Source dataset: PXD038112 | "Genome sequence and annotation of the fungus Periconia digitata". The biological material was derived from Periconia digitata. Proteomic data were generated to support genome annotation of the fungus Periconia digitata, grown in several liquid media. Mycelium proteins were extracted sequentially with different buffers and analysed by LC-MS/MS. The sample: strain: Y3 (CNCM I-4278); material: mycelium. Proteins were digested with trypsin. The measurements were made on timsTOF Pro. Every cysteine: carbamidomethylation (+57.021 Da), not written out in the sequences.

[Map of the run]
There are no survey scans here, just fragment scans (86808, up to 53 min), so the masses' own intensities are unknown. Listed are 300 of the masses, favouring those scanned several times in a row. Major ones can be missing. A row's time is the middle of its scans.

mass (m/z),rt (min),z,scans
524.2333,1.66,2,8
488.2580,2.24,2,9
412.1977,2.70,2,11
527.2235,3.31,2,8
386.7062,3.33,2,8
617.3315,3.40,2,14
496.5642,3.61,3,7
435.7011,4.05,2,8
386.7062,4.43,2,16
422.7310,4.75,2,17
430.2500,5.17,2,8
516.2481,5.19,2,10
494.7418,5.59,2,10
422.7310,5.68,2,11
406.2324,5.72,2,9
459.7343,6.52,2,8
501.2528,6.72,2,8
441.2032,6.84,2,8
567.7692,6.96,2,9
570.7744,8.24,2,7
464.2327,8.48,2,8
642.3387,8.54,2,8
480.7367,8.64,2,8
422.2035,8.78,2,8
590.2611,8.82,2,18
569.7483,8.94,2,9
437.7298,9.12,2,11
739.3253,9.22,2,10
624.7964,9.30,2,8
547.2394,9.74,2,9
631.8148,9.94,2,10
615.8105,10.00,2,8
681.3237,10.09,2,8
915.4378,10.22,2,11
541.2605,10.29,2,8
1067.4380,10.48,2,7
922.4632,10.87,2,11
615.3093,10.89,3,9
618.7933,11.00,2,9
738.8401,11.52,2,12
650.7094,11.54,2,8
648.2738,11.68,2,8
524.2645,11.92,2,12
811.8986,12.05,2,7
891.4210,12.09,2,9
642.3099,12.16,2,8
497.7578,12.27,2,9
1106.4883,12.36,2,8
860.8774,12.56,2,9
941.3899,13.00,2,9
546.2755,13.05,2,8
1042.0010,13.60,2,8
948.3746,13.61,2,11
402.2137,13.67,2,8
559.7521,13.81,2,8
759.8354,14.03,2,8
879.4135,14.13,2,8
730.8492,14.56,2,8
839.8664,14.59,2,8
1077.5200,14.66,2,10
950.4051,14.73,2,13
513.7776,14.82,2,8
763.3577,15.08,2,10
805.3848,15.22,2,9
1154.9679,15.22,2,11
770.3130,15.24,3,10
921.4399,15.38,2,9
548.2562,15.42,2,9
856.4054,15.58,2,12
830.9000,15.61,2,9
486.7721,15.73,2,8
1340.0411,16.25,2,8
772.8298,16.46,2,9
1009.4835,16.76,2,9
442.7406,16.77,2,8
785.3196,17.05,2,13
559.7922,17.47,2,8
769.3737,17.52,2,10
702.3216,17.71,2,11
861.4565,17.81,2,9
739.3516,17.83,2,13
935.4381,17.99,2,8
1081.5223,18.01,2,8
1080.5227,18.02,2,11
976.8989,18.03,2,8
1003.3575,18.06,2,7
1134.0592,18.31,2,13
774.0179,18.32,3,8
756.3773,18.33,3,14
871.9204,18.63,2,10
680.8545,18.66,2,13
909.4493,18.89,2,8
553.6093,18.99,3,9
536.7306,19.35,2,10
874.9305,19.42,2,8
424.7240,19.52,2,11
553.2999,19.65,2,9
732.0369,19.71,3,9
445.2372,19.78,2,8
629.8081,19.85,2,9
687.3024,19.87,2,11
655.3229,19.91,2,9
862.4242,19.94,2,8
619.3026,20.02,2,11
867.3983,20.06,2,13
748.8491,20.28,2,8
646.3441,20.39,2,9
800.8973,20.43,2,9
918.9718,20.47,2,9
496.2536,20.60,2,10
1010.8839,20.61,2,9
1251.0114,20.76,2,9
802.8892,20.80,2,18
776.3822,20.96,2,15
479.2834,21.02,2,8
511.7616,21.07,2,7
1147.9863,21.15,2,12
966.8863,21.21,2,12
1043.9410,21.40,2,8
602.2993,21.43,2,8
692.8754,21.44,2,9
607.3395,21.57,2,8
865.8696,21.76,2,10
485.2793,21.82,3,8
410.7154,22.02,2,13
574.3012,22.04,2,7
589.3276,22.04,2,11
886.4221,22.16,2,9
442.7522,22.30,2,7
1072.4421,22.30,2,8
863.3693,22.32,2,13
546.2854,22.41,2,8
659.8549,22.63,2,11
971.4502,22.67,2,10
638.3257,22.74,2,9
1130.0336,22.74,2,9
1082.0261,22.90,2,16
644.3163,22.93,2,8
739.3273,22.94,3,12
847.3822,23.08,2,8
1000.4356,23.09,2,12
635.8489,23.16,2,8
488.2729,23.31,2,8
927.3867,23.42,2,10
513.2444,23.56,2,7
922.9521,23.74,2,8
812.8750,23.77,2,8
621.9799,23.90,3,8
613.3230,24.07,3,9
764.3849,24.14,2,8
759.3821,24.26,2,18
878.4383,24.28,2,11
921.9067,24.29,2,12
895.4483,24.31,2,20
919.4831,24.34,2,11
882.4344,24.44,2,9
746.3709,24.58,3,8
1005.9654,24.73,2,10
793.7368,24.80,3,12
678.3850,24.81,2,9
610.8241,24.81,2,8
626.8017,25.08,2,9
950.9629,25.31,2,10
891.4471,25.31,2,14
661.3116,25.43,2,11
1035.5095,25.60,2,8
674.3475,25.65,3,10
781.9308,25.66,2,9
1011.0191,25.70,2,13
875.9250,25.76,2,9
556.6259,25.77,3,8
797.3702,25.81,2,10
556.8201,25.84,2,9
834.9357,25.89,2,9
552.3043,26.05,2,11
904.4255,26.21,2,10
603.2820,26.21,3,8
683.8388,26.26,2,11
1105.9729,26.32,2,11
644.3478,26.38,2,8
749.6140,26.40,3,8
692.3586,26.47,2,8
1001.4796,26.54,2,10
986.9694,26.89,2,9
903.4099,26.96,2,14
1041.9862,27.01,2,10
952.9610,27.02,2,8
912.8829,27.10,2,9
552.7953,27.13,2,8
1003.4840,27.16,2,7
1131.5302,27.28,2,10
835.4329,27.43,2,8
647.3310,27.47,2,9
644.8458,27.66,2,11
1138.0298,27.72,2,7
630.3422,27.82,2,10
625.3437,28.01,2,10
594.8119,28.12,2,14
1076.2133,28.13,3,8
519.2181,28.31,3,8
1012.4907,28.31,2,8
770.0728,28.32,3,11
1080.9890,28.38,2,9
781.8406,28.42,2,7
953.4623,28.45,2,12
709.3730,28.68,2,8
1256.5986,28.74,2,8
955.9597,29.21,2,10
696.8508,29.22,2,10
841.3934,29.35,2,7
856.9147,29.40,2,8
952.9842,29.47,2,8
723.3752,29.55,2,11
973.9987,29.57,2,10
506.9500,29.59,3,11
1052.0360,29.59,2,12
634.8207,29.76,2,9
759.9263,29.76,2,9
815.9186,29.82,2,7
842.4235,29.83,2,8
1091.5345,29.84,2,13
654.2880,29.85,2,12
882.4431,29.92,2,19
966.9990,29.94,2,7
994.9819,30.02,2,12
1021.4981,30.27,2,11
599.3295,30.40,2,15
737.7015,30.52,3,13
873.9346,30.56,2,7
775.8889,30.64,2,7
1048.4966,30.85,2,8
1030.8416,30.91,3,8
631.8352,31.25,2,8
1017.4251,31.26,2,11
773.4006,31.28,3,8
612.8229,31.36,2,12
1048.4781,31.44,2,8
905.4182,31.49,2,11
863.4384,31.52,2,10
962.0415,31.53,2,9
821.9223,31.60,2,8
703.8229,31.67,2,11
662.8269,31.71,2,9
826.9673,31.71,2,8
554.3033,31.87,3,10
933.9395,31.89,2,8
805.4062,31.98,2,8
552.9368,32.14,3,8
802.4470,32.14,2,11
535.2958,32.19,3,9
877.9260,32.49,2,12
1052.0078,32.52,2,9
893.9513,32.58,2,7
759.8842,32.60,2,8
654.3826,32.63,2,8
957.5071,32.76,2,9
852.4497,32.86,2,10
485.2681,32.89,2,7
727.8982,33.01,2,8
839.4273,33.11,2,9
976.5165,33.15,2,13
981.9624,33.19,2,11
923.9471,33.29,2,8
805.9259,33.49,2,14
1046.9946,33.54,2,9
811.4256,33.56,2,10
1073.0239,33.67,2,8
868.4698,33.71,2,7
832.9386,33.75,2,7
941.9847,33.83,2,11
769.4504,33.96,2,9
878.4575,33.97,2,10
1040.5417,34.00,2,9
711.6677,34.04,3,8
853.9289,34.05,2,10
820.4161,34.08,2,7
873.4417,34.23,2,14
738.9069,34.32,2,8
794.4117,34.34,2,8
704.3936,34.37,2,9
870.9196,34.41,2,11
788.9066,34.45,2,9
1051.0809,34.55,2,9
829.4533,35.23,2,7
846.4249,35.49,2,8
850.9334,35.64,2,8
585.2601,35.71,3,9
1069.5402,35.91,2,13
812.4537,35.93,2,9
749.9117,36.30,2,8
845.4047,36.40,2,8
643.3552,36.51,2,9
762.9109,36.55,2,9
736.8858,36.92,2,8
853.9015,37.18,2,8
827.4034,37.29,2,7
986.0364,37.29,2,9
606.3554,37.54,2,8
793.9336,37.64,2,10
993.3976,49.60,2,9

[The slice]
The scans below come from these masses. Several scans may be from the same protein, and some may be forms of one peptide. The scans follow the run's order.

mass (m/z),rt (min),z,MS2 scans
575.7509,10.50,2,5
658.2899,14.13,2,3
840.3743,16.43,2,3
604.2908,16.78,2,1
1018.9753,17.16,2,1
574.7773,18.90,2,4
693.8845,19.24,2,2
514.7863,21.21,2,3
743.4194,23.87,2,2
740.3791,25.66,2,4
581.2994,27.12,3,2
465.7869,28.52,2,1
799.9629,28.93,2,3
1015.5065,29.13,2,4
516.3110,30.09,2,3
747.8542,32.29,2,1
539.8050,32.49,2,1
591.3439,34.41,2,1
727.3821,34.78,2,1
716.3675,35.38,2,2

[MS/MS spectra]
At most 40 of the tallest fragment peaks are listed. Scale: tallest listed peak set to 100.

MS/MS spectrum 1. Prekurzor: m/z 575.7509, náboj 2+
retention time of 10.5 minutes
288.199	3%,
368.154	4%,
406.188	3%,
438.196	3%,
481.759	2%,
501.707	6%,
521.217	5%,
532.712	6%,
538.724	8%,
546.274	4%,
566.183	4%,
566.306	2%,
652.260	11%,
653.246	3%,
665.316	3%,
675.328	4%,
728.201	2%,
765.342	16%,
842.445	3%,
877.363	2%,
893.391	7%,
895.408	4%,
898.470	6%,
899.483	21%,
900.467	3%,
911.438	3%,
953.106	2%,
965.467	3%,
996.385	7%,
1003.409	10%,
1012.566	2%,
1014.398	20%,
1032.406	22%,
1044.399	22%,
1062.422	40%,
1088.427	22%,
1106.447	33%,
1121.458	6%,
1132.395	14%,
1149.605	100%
Match: EQQLMDDSGK
How sure: 90%
Source protein: Uncharacterized protein (PDIGIT_LOCUS13575, A0A9W4XQC9)
Peak labels:
ion	m/z
b3-H2O	368.154
y4	406.188
y8-H2O²⁺	438.196
y5	521.217
y6	652.260
y7	765.342
y8	893.391

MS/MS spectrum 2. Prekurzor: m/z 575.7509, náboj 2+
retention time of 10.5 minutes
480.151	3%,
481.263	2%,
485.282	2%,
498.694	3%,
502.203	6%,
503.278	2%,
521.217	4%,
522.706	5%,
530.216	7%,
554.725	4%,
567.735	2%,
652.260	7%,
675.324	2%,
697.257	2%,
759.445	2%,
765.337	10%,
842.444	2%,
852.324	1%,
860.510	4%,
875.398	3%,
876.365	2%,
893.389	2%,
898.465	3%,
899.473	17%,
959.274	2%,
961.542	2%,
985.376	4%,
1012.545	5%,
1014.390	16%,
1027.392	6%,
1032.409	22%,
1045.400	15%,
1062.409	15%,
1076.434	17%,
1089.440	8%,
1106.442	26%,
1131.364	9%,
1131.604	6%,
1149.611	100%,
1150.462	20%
The same precursor as scan 1 and at about the same time. The peaks in common include scan 1's y5, y6, y7 and y8.
Match: EQQLMDDSGK
How sure: 90%
Source protein: Uncharacterized protein (PDIGIT_LOCUS13575, A0A9W4XQC9)
Peak labels:
ion	m/z
y5	521.217
y6	652.260
y7	765.337
y8-H2O	875.398
y8-NH3	876.365
y8	893.389

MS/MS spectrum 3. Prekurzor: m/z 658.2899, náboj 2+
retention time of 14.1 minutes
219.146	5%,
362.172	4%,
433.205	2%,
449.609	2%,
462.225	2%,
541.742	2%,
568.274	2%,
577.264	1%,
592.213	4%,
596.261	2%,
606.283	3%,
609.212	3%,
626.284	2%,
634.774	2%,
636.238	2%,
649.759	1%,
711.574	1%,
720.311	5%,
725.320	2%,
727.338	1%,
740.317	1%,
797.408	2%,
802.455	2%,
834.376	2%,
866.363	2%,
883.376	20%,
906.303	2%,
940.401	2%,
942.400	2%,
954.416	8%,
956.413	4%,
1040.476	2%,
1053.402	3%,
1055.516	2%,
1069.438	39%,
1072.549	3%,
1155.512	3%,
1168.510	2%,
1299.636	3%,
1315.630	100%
Match: FVDAYEESGGNK
How sure: 99%
Source protein: non-specific serine/threonine protein kinase (PDIGIT_LOCUS1592, A0A9W4U540)
Peak labels:
ion	m/z
a2	219.146
b3	362.172
b4	433.205
y5	462.225
a5	568.274
b5	596.261
y7	720.311
b6	725.320
y8-NH3	866.363
y8	883.376
y9	954.416
y10	1069.438
y11	1168.510

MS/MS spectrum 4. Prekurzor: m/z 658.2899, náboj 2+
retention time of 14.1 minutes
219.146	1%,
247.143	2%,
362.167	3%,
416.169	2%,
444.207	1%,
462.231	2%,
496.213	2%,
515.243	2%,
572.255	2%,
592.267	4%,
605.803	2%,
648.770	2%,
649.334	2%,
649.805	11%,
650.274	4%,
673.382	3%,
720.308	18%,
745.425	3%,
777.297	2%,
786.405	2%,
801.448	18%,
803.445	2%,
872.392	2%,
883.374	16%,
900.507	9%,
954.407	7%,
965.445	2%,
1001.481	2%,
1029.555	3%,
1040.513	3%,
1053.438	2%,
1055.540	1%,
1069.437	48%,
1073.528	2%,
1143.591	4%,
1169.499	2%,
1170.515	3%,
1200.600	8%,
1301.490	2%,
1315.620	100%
Same precursor as scan 3 and at about the same time. Recurring here: scan 3's b3, y5, y7, y8, y9 and y10.
Match: FVDAYEESGGNK
How sure: 90%
Source protein: non-specific serine/threonine protein kinase (PDIGIT_LOCUS1592, A0A9W4U540)
Peak labels:
ion	m/z
a2	219.146
b2	247.143
b3	362.167
y5	462.231
y7	720.308
y8	883.374
y9	954.407
y10	1069.437
Likely interfering peptide: ATGGEVGASSALAPK/2 at m/z 658.34, with b6 515.243, y7 673.382, y10 900.507, b12 1001.481, y11 1029.555, y13 1143.591

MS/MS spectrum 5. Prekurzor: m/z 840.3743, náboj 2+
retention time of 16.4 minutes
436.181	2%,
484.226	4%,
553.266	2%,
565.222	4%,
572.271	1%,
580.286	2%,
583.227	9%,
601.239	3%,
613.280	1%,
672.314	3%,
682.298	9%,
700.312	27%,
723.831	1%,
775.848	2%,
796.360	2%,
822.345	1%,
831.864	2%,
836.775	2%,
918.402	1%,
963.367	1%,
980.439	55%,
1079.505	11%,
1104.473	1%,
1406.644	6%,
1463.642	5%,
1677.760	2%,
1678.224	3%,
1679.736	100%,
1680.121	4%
Match: ESGPTEVPSTDGYNAR
How sure: 90%
Source protein: non-specific serine/threonine protein kinase (PDIGIT_LOCUS1592, A0A9W4U540)
Peak labels:
ion	m/z
y5	580.286
b6-H2O	583.227
b6	601.239
a7	672.314
b7-H2O	682.298
b7	700.312
y14-NH3²⁺	723.831
y15²⁺	775.848
y7	796.360
parent-NH3²⁺	831.864
y9	980.439
y10	1079.505
y13	1406.644
y14	1463.642
parent	1679.736

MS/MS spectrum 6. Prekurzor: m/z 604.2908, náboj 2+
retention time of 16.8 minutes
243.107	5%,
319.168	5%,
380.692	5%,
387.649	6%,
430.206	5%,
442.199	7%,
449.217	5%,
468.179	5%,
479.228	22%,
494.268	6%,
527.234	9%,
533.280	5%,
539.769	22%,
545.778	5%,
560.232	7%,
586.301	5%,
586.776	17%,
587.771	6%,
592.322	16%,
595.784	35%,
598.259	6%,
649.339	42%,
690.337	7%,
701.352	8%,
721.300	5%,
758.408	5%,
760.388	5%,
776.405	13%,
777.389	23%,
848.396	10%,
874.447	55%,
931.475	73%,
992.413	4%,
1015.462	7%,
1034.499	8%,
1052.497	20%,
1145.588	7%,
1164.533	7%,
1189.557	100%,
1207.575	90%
Match: EFGPQGIHVSH
How sure: 99%
Source protein: NAD(P)-binding protein (PDIGIT_LOCUS842, A0A9W4XDG4)
Peak labels:
ion	m/z
y2	243.107
y7-NH3²⁺	380.692
internal FGPQ	430.206
y4	479.228
internal PQGIH	533.280
y10²⁺	539.769
y5	592.322
parent-NH3²⁺	595.784
b6-H2O	598.259
y6	649.339
y7-NH3	760.388
y7	777.389
b8-H2O	848.396
y8	874.447
y9	931.475
b10-H2O	1034.499
b10	1052.497
parent	1207.575

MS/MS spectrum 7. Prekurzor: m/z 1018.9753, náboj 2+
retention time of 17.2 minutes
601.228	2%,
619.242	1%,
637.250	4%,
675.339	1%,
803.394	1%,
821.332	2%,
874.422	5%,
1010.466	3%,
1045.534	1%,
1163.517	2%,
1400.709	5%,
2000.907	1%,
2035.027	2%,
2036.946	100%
Match: GNSYSQPSTAAVAQTNVEGR
How sure: 90%
Source protein: non-specific serine/threonine protein kinase (PDIGIT_LOCUS1592, A0A9W4U540)
Peak labels:
ion	m/z
b6-H2O	619.242
b6	637.250
y6	675.339
y7	803.394
b8	821.332
y8	874.422
parent-NH3²⁺	1010.466
b12	1163.517
y14	1400.709
parent	2036.946

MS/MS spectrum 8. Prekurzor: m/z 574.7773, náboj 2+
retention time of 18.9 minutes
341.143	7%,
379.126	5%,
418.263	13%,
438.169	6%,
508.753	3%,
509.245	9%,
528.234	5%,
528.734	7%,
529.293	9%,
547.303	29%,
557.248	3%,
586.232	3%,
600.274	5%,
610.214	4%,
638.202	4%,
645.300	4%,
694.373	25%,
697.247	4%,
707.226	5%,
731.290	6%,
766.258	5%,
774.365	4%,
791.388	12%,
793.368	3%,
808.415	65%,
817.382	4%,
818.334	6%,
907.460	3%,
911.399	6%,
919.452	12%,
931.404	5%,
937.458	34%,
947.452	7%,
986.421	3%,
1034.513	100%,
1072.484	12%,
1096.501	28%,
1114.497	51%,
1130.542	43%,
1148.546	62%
Match: NPENFESLAK
How sure: 99%
Source protein: NAD(P)-binding protein (PDIGIT_LOCUS842, A0A9W4XDG4)
Peak labels:
ion	m/z
b3	341.143
y4	418.263
y9-H2O²⁺	508.753
y9-NH3²⁺	509.245
y5-H2O	529.293
y5	547.303
y6	694.373
b6	731.290
y7-NH3	791.388
y7	808.415
b7	818.334
y8-H2O	919.452
b8	931.404
y8	937.458
y9	1034.513
parent	1148.546

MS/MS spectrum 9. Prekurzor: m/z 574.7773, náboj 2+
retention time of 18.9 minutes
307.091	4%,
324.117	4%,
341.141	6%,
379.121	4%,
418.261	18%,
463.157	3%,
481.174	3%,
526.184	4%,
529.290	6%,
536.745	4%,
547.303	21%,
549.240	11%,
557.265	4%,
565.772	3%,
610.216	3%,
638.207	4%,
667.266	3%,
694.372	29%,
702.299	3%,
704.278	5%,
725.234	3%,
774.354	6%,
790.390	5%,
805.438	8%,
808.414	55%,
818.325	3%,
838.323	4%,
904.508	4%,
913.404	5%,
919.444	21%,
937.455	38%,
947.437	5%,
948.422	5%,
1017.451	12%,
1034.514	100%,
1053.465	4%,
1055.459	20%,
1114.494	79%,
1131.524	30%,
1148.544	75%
The same precursor as scan 8 and at about the same time. Recurring here: scan 8's b3, b7, y4, y5, y6, y7, y8 and y9.
Match: NPENFESLAK
How sure: 99%
Source protein: NAD(P)-binding protein (PDIGIT_LOCUS842, A0A9W4XDG4)
Peak labels:
ion	m/z
b3-NH3	324.117
b3	341.141
y4	418.261
y5-H2O	529.290
y5	547.303
parent-H2O²⁺	565.772
y6	694.372
internal PENFES	704.278
y7	808.414
b7	818.325
b8-H2O	913.404
y8-H2O	919.444
y8	937.455
y9	1034.514
parent	1148.544

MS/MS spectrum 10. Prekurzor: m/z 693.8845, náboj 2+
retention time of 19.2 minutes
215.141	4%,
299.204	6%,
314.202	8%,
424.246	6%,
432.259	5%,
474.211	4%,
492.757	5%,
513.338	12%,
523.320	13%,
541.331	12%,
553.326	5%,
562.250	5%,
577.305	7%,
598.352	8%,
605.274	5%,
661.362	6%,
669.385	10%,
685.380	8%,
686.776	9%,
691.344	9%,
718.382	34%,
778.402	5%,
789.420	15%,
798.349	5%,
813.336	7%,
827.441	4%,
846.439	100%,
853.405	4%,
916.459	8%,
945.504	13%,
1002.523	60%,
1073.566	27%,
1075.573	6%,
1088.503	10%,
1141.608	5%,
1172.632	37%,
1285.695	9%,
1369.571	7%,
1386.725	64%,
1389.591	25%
Match: TIVAGVGAGTGASVAR
How sure: 99%
Source protein: NAD(P)-binding protein (PDIGIT_LOCUS842, A0A9W4XDG4)
Peak labels:
ion	m/z
b2	215.141
b3	314.202
b5-H2O	424.246
y4	432.259
y12-H2O²⁺	492.757
a6	513.338
b6-H2O	523.320
b6	541.331
b7	598.352
y7	661.362
b8	669.385
parent-NH3²⁺	685.380
y8	718.382
y9	789.420
y10	846.439
y11	945.504
y12	1002.523
y13	1073.566
b14	1141.608
y14	1172.632
y15	1285.695

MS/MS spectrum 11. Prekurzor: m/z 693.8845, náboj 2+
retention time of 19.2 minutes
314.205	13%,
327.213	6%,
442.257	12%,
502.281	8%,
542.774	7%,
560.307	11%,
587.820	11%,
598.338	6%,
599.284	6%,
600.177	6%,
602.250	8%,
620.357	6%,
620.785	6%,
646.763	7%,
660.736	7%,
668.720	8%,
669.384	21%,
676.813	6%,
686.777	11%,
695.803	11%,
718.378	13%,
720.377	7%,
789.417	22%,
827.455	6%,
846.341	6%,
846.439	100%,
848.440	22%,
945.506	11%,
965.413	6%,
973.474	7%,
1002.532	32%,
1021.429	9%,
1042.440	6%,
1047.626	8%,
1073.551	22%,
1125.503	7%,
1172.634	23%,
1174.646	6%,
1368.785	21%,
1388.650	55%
Same precursor as scan 10 and at about the same time. Recurring here: that scan's b8, y8, y9, y10, y11, y12, y13 and y14.
Match: TIVAGVGAGTGASVAR
How sure: 99%
Source protein: NAD(P)-binding protein (PDIGIT_LOCUS842, A0A9W4XDG4)
Peak labels:
ion	m/z
b3	314.205
y3-H2O	327.213
b5	442.257
y6	560.307
b8	669.384
y8	718.378
y9	789.417
b10	827.455
y10	846.439
y11	945.506
y12	1002.532
y13	1073.551
y14	1172.634

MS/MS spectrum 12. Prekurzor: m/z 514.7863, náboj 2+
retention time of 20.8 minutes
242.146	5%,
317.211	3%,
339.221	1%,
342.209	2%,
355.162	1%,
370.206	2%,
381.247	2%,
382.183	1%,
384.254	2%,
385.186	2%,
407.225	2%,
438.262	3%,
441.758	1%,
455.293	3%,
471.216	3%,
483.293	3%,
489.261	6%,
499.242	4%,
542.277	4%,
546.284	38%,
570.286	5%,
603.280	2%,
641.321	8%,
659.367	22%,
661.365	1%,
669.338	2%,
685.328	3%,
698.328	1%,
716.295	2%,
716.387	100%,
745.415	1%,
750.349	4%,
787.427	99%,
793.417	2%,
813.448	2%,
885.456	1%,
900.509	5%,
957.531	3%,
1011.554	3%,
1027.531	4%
Match: AGLAGLGGDVAK
How sure: 99%
Source protein: Uncharacterized protein (PDIGIT_LOCUS14004, A0A9W4XQR5)
Peak labels:
ion	m/z
b3	242.146
y3	317.211
a5	342.209
b5	370.206
y10-H2O²⁺	441.758
a6	455.293
b6	483.293
y5	489.261
y6	546.284
y7	659.367
y8	716.387
y9	787.427
b10-H2O	793.417
y10	900.509
y11	957.531

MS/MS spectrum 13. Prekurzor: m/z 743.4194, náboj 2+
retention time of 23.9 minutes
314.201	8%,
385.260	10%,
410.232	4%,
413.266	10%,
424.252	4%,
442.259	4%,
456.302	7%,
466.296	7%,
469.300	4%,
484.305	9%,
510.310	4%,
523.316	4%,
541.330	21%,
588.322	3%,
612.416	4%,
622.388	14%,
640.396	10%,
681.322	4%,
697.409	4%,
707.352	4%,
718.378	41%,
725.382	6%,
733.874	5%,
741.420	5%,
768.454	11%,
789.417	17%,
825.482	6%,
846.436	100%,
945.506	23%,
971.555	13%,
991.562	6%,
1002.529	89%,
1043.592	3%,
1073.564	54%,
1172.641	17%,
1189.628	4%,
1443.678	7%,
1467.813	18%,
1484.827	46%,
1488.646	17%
Relative to scan 10, the neutral mass is about 99.07 Da heavier. Recurring here: scan 10's y8, y9, y10, y11, y12, y13 and y14. Shifted by that mass: that scan's b3 to 413.266 (b4 here), b6 to 640.396 (b7 here), b7 to 697.409 (b8 here), b8 to 768.454 (b9 here).
Match: VTIVAGVGAGTGASVAR
How sure: 99%
Source protein: NAD(P)-binding protein (PDIGIT_LOCUS842, A0A9W4XDG4)
Peak labels:
ion	m/z
b3	314.201
b4	413.266
b5-H2O	466.296
b5	484.305
b6-H2O	523.316
b6	541.330
b7-H2O	622.388
b7	640.396
b8	697.409
y8	718.378
b9	768.454
y9	789.417
b10	825.482
y10	846.436
y11	945.506
y12	1002.529
y13	1073.564
y14	1172.641

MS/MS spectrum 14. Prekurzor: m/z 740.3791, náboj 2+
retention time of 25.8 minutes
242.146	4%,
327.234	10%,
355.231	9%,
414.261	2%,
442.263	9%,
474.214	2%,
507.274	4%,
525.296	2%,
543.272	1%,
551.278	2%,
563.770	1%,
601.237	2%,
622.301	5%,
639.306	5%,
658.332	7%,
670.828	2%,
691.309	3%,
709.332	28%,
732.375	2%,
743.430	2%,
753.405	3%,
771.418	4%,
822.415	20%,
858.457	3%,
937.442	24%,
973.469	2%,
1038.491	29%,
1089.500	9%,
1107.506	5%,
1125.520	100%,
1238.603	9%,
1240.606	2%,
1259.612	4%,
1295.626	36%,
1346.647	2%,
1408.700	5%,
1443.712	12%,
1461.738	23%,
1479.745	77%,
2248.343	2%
Match: ALGISTDISDSSSVK
How sure: 99%
Source protein: NAD(P)-binding protein (PDIGIT_LOCUS842, A0A9W4XDG4)
Peak labels:
ion	m/z
b3	242.146
a4	327.234
b4	355.231
b5	442.263
y5	507.274
b6-H2O	525.296
y6	622.301
y13-H2O²⁺	639.306
b7	658.332
y7	709.332
a8	743.430
b8-H2O	753.405
b8	771.418
y8	822.415
b9	858.457
y9	937.442
b10	973.469
y10	1038.491
y11-H2O	1107.506
y11	1125.520
y12	1238.603
y13	1295.626
y14	1408.700
parent	1479.745

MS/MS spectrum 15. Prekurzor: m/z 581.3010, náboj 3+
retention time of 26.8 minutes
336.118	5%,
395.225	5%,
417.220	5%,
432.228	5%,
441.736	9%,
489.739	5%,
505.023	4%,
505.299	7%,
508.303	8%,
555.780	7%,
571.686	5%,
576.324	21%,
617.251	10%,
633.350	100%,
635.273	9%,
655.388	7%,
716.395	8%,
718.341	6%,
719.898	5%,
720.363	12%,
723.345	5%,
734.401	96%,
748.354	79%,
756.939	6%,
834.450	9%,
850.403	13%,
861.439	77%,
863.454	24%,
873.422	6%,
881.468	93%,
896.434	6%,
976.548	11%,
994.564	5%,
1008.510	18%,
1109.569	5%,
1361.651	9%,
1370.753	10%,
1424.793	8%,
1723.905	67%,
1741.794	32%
Match: SEHPPSLIFTGATASVK
How sure: 90%
Source protein: NAD(P)-binding protein (PDIGIT_LOCUS842, A0A9W4XDG4)
Peak labels:
ion	m/z
internal PPSL	395.225
y9-H2O²⁺	432.228
y5	505.299
y6	576.324
y7	633.350
b6	635.273
y8-H2O	716.395
a7	720.363
y8	734.401
b7	748.354
b8	861.439
y9-H2O	863.454
y9	881.468
y10-H2O	976.548
y10	994.564
b9	1008.510
b10	1109.569
y14-H2O	1370.753

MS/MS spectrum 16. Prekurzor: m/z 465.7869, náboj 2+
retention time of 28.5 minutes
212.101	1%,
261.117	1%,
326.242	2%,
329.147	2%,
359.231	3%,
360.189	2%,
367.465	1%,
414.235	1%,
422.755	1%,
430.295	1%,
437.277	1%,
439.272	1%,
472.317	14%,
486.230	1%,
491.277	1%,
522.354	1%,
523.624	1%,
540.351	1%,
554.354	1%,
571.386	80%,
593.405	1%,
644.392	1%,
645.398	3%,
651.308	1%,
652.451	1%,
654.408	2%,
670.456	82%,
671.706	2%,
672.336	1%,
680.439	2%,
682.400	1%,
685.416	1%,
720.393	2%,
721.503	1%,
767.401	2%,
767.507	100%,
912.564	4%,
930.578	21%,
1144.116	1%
Match: YPVVLLAR
How sure: 99%
Source protein: NAD(P)-binding protein (PDIGIT_LOCUS842, A0A9W4XDG4)
Peak labels:
ion	m/z
b2	261.117
internal VLL	326.242
y3	359.231
b3	360.189
y4	472.317
y5-NH3	554.354
y5	571.386
y6	670.456
b6	685.416
y7	767.507

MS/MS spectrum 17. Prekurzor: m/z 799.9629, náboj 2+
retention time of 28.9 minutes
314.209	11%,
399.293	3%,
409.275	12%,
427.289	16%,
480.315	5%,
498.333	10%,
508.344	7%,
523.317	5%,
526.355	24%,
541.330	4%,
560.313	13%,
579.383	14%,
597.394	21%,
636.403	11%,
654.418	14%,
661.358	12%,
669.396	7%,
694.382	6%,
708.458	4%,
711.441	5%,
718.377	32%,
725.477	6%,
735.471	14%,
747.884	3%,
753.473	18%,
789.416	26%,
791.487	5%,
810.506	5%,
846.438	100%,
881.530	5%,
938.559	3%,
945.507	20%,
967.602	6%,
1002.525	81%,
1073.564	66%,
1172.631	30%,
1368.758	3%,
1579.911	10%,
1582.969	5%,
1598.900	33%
Relative to scan 13, the neutral mass is about 113.09 Da heavier. Recurring here: that scan's y8, y9, y10, y11, y12, y13 and y14. Shifted by that mass: that scan's b3 to 427.289 (b4 here), b4 to 526.355 (b5 here), b5 to 597.394 (b6 here), b6 to 654.418 (b7 here), b7 to 753.473 (b8 here).
Match: LVTIVAGVGAGTGASVAR
How sure: 99%
Source protein: NAD(P)-binding protein (PDIGIT_LOCUS842, A0A9W4XDG4)
Peak labels:
ion	m/z
b3	314.209
a4	399.293
b4-H2O	409.275
b4	427.289
b5-H2O	508.344
b5	526.355
y6	560.313
b6-H2O	579.383
b6	597.394
b7-H2O	636.403
b7	654.418
y7	661.358
y8	718.377
b8-H2O	735.471
b8	753.473
y9	789.416
b9	810.506
y10	846.438
b10	881.530
b11	938.559
y11	945.507
y12	1002.525
y13	1073.564
y14	1172.631
y16-H2O	1368.758

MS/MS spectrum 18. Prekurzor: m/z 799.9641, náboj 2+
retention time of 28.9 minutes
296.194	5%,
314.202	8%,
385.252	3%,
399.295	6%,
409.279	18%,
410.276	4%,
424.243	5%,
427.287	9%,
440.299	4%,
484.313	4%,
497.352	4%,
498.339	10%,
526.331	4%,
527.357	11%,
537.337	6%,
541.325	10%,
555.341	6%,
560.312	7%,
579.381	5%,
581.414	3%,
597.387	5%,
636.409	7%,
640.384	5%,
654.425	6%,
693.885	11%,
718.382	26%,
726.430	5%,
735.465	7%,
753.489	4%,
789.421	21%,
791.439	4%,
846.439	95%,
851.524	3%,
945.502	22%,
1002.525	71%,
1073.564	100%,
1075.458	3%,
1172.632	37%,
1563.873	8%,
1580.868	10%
Same precursor as scan 17 and at about the same time. The peaks in common include scan 17's y6, y8, y9, y10, y11, y12, y13 and y14.
Match: LVTIVAGVGAGTGASVAR
How sure: 99%
Source protein: NAD(P)-binding protein (PDIGIT_LOCUS842, A0A9W4XDG4)
Peak labels:
ion	m/z
b3-H2O	296.194
b3	314.202
a4	399.295
b4-H2O	409.279
b4	427.287
y6	560.312
b6-H2O	579.381
b6	597.387
b7-H2O	636.409
b7	654.425
y16²⁺	693.885
y8	718.382
b8-H2O	735.465
b8	753.489
y9	789.421
parent-NH3²⁺	791.439
y10	846.439
y11	945.502
y12	1002.525
y13	1073.564
y14	1172.632

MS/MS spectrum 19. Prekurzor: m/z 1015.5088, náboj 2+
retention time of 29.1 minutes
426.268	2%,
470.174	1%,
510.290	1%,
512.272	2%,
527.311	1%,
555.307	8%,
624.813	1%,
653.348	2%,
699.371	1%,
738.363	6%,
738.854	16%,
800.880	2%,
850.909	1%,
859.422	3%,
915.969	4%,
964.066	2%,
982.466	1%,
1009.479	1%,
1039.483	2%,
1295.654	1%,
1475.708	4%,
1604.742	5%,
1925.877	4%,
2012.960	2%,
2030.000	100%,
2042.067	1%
Match: AQLLEPGPGGAGTAGTGFDVSK
How sure: 60%
Also possible: other, 40%
Source protein: GTP-binding protein (PDIGIT_LOCUS6480, A0A9W4XUK9), if the peptide is right
Peak labels:
ion	m/z
b4	426.268
b5	555.307
y17²⁺	738.363
y19-NH3²⁺	850.909
y19²⁺	859.422
y20²⁺	915.969
y10	982.466
y11	1039.483
y17	1475.708
y18	1604.742
parent	2030.000

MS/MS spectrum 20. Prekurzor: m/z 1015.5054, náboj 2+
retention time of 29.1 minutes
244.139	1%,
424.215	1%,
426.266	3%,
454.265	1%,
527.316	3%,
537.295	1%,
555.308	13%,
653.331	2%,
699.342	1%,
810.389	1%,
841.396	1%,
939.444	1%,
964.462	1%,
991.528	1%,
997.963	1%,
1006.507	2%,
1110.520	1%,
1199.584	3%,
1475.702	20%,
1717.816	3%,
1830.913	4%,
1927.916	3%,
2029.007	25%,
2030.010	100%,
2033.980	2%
Match: AQLLEPGPGGAGTAGTGFDVSK
How sure: 90%
Source protein: GTP-binding protein (PDIGIT_LOCUS6480, A0A9W4XUK9)
Peak labels:
ion	m/z
b4	426.266
a5	527.316
b5-H2O	537.295
b5	555.308
y8	810.389
y10-H2O	964.462
b11	991.528
parent-H2O²⁺	1006.507
y12	1110.520
y17	1475.702
y19	1717.816
y20	1830.913
parent	2030.010

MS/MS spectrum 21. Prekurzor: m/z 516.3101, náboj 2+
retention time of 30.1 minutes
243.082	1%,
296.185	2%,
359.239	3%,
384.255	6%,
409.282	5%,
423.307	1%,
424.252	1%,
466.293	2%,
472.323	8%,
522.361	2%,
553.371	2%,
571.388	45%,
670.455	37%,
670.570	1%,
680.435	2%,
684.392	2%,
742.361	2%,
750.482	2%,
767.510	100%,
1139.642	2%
Relative to scan 16, the neutral mass is about 101.05 Da heavier. Recurring here: scan 16's y3, y4, y5, y6 and y7.
Match: TYPVVLLAR
How sure: 99%
Source protein: NAD(P)-binding protein (PDIGIT_LOCUS842, A0A9W4XDG4)
Peak labels:
ion	m/z
y3	359.239
y7²⁺	384.255
y4	472.323
internal PVVLL	522.361
y5	571.388
y6	670.455
y7-NH3	750.482
y7	767.510

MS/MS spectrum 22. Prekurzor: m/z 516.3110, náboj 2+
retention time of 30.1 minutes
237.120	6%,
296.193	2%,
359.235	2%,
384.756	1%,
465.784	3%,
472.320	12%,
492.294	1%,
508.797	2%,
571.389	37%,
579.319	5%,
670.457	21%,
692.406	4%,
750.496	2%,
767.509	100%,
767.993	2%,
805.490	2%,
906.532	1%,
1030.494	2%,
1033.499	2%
Same precursor as scan 21 and at about the same time. Recurring here: that scan's y3, y4, y5, y6 and y7.
Match: TYPVVLLAR
How sure: 99%
Source protein: NAD(P)-binding protein (PDIGIT_LOCUS842, A0A9W4XDG4)
Peak labels:
ion	m/z
a2	237.120
internal PVV	296.193
y3	359.235
y8²⁺	465.784
y4	472.320
y5	571.389
y6	670.457
y7	767.509

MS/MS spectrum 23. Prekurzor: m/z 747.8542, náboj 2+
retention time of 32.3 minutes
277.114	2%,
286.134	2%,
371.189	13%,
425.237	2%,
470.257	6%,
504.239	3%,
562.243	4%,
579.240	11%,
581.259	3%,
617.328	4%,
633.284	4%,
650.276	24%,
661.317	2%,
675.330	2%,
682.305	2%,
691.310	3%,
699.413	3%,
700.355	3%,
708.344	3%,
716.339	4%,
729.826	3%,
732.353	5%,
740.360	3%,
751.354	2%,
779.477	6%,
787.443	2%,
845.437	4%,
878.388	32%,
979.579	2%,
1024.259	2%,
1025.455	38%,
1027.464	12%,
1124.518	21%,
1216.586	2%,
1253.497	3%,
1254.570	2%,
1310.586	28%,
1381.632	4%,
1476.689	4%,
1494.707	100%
Match: LAGEVFEVAMDEGK
How sure: 99%
Source protein: Uncharacterized protein (PDIGIT_LOCUS14004, A0A9W4XQR5)
Peak labels:
ion	m/z
internal FE	277.114
b4	371.189
b5	470.257
y5	579.240
b6	617.328
y6	650.276
y13-H2O²⁺	682.305
y13²⁺	691.310
b8	845.437
y8	878.388
y9	1025.455
y10	1124.518
y12	1310.586
y13	1381.632
parent	1494.707

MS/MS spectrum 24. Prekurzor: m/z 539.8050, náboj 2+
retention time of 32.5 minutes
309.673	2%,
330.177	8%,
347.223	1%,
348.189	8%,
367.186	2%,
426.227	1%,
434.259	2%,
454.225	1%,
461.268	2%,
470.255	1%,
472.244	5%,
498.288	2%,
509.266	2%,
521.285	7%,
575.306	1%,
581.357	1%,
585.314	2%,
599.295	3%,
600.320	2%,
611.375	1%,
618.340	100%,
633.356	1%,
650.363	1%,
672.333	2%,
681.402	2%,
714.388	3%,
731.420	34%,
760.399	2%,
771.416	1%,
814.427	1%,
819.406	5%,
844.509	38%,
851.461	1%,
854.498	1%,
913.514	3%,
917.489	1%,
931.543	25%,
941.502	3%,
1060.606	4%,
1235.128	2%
Match: FSLLPSSLSK
How sure: 99%
Source protein: non-specific serine/threonine protein kinase (PDIGIT_LOCUS1592, A0A9W4U540)
Peak labels:
ion	m/z
y6²⁺	309.673
b3-H2O	330.177
y3	347.223
b3	348.189
y4	434.259
b4	461.268
y5	521.285
y6-H2O	600.320
y6	618.340
b7-H2O	714.388
y7	731.420
y8	844.509
y9-H2O	913.514
y9	931.543

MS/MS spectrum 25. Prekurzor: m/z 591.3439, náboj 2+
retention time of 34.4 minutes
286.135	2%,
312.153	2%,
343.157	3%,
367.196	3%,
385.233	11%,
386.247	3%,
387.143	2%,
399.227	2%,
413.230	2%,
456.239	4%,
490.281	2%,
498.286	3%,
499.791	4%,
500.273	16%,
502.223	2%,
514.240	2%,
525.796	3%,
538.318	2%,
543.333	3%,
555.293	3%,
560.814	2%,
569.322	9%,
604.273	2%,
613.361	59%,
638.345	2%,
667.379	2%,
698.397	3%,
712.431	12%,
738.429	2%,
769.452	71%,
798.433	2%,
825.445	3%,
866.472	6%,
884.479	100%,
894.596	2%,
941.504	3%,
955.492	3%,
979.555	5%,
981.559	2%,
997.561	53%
Match: AIIDGVIDIPR
How sure: 99%
Source protein: NAD(P)-binding protein (PDIGIT_LOCUS842, A0A9W4XDG4)
Peak labels:
ion	m/z
y7²⁺	385.233
y9-H2O²⁺	490.281
y4	500.273
b6	569.322
y5	613.361
y6	712.431
y7	769.452
y8-H2O	866.472
y8	884.479
y9-H2O	979.555
y9	997.561

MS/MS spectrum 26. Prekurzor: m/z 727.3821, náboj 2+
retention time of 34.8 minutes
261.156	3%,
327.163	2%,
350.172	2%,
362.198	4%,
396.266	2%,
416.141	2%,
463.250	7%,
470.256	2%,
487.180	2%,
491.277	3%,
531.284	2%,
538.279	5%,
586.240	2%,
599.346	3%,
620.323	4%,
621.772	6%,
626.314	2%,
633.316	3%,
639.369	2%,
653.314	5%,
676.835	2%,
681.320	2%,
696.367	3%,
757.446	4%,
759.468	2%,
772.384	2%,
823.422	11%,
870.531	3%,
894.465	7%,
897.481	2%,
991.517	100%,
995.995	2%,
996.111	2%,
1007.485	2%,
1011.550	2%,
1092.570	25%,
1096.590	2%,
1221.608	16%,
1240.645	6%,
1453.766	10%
Match: TLFTPAGIDIYSR
How sure: 99%
Source protein: Uncharacterized protein (PDIGIT_LOCUS14004, A0A9W4XQR5)
Peak labels:
ion	m/z
internal TPAG	327.163
b4	463.250
y10-NH3²⁺	538.279
y11²⁺	620.323
y5	653.314
y7	823.422
y8	894.465
y9	991.517
b10-H2O	1011.550
y10	1092.570
y11-H2O	1221.608
parent	1453.766

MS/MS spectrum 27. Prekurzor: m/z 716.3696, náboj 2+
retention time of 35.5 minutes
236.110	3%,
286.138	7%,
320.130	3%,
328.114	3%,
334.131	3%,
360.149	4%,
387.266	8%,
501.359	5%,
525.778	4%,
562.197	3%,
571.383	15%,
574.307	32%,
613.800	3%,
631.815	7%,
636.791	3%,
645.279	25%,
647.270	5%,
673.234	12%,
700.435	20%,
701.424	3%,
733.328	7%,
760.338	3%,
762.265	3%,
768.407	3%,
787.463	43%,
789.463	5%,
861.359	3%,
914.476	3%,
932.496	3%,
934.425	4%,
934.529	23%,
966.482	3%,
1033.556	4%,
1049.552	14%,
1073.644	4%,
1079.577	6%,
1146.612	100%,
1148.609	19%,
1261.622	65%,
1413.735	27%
Match: GIDPDFSEALIVR
How sure: 99%
Source protein: GTP-binding protein (PDIGIT_LOCUS6480, A0A9W4XUK9)
Peak labels:
ion	m/z
b3	286.138
internal DPD	328.114
y3	387.266
y5	571.383
b6	645.279
y6	700.435
y7	787.463
b8	861.359
y8	934.529
y9	1049.552
y10	1146.612
y11	1261.622

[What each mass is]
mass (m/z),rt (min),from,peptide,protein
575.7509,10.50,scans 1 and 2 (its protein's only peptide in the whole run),EQQLMDDSGK,Uncharacterized protein (A0A9W4XQC9) (rests on one peptide)
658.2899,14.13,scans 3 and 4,FVDAYEESGGNK,non-specific serine/threonine protein kinase (A0A9W4U540)
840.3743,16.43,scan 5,ESGPTEVPSTDGYNAR,non-specific serine/threonine protein kinase (A0A9W4U540)
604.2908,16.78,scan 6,EFGPQGIHVSH,NAD(P)-binding protein (A0A9W4XDG4)
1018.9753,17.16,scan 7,GNSYSQPSTAAVAQTNVEGR,non-specific serine/threonine protein kinase (A0A9W4U540)
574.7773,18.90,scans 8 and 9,NPENFESLAK,NAD(P)-binding protein (A0A9W4XDG4)
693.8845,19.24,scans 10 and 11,TIVAGVGAGTGASVAR,NAD(P)-binding protein (A0A9W4XDG4)
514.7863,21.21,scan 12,AGLAGLGGDVAK,Uncharacterized protein (A0A9W4XQR5)
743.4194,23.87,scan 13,VTIVAGVGAGTGASVAR,NAD(P)-binding protein (A0A9W4XDG4)
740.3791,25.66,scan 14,ALGISTDISDSSSVK,NAD(P)-binding protein (A0A9W4XDG4)
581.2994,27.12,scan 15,SEHPPSLIFTGATASVK,NAD(P)-binding protein (A0A9W4XDG4)
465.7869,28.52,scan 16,YPVVLLAR,NAD(P)-binding protein (A0A9W4XDG4)
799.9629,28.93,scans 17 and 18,LVTIVAGVGAGTGASVAR,NAD(P)-binding protein (A0A9W4XDG4)
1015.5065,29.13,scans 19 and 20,AQLLEPGPGGAGTAGTGFDVSK,GTP-binding protein (A0A9W4XUK9)
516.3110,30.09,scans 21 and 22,TYPVVLLAR,NAD(P)-binding protein (A0A9W4XDG4)
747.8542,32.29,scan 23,LAGEVFEVAMDEGK,Uncharacterized protein (A0A9W4XQR5)
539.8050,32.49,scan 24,FSLLPSSLSK,non-specific serine/threonine protein kinase (A0A9W4U540)
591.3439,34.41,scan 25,AIIDGVIDIPR,NAD(P)-binding protein (A0A9W4XDG4)
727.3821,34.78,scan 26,TLFTPAGIDIYSR,Uncharacterized protein (A0A9W4XQR5)
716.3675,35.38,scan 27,GIDPDFSEALIVR,GTP-binding protein (A0A9W4XUK9)

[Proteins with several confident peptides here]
- Scans 3, 4, 5, 7 and 24: 4 peptides of non-specific serine/threonine protein kinase (PDIGIT_LOCUS1592, A0A9W4U540). These scans cover residues 671-686, 743-762, 842-851 and 1009-1020 of its 1045 residues.
- Scans 6, 8, 9, 10, 11, 13, 14, 15, 16, 17, 18, 21, 22 and 25: 10 peptides of NAD(P)-binding protein (PDIGIT_LOCUS842, A0A9W4XDG4). These scans cover residues 5-22, 27-45, 54-68, 138-154 and 179-200 of its 247 residues.
- Scans 12, 23 and 26: 3 peptides of Uncharacterized protein (PDIGIT_LOCUS14004, A0A9W4XQR5). These scans cover residues 149-161 and 175-200 of its 200 residues.
- Scans 20 and 27: 2 peptides of GTP-binding protein (PDIGIT_LOCUS6480, A0A9W4XUK9). These scans cover residues 19-40 and 281-293 of its 347 residues. Scan 19 may belong here too.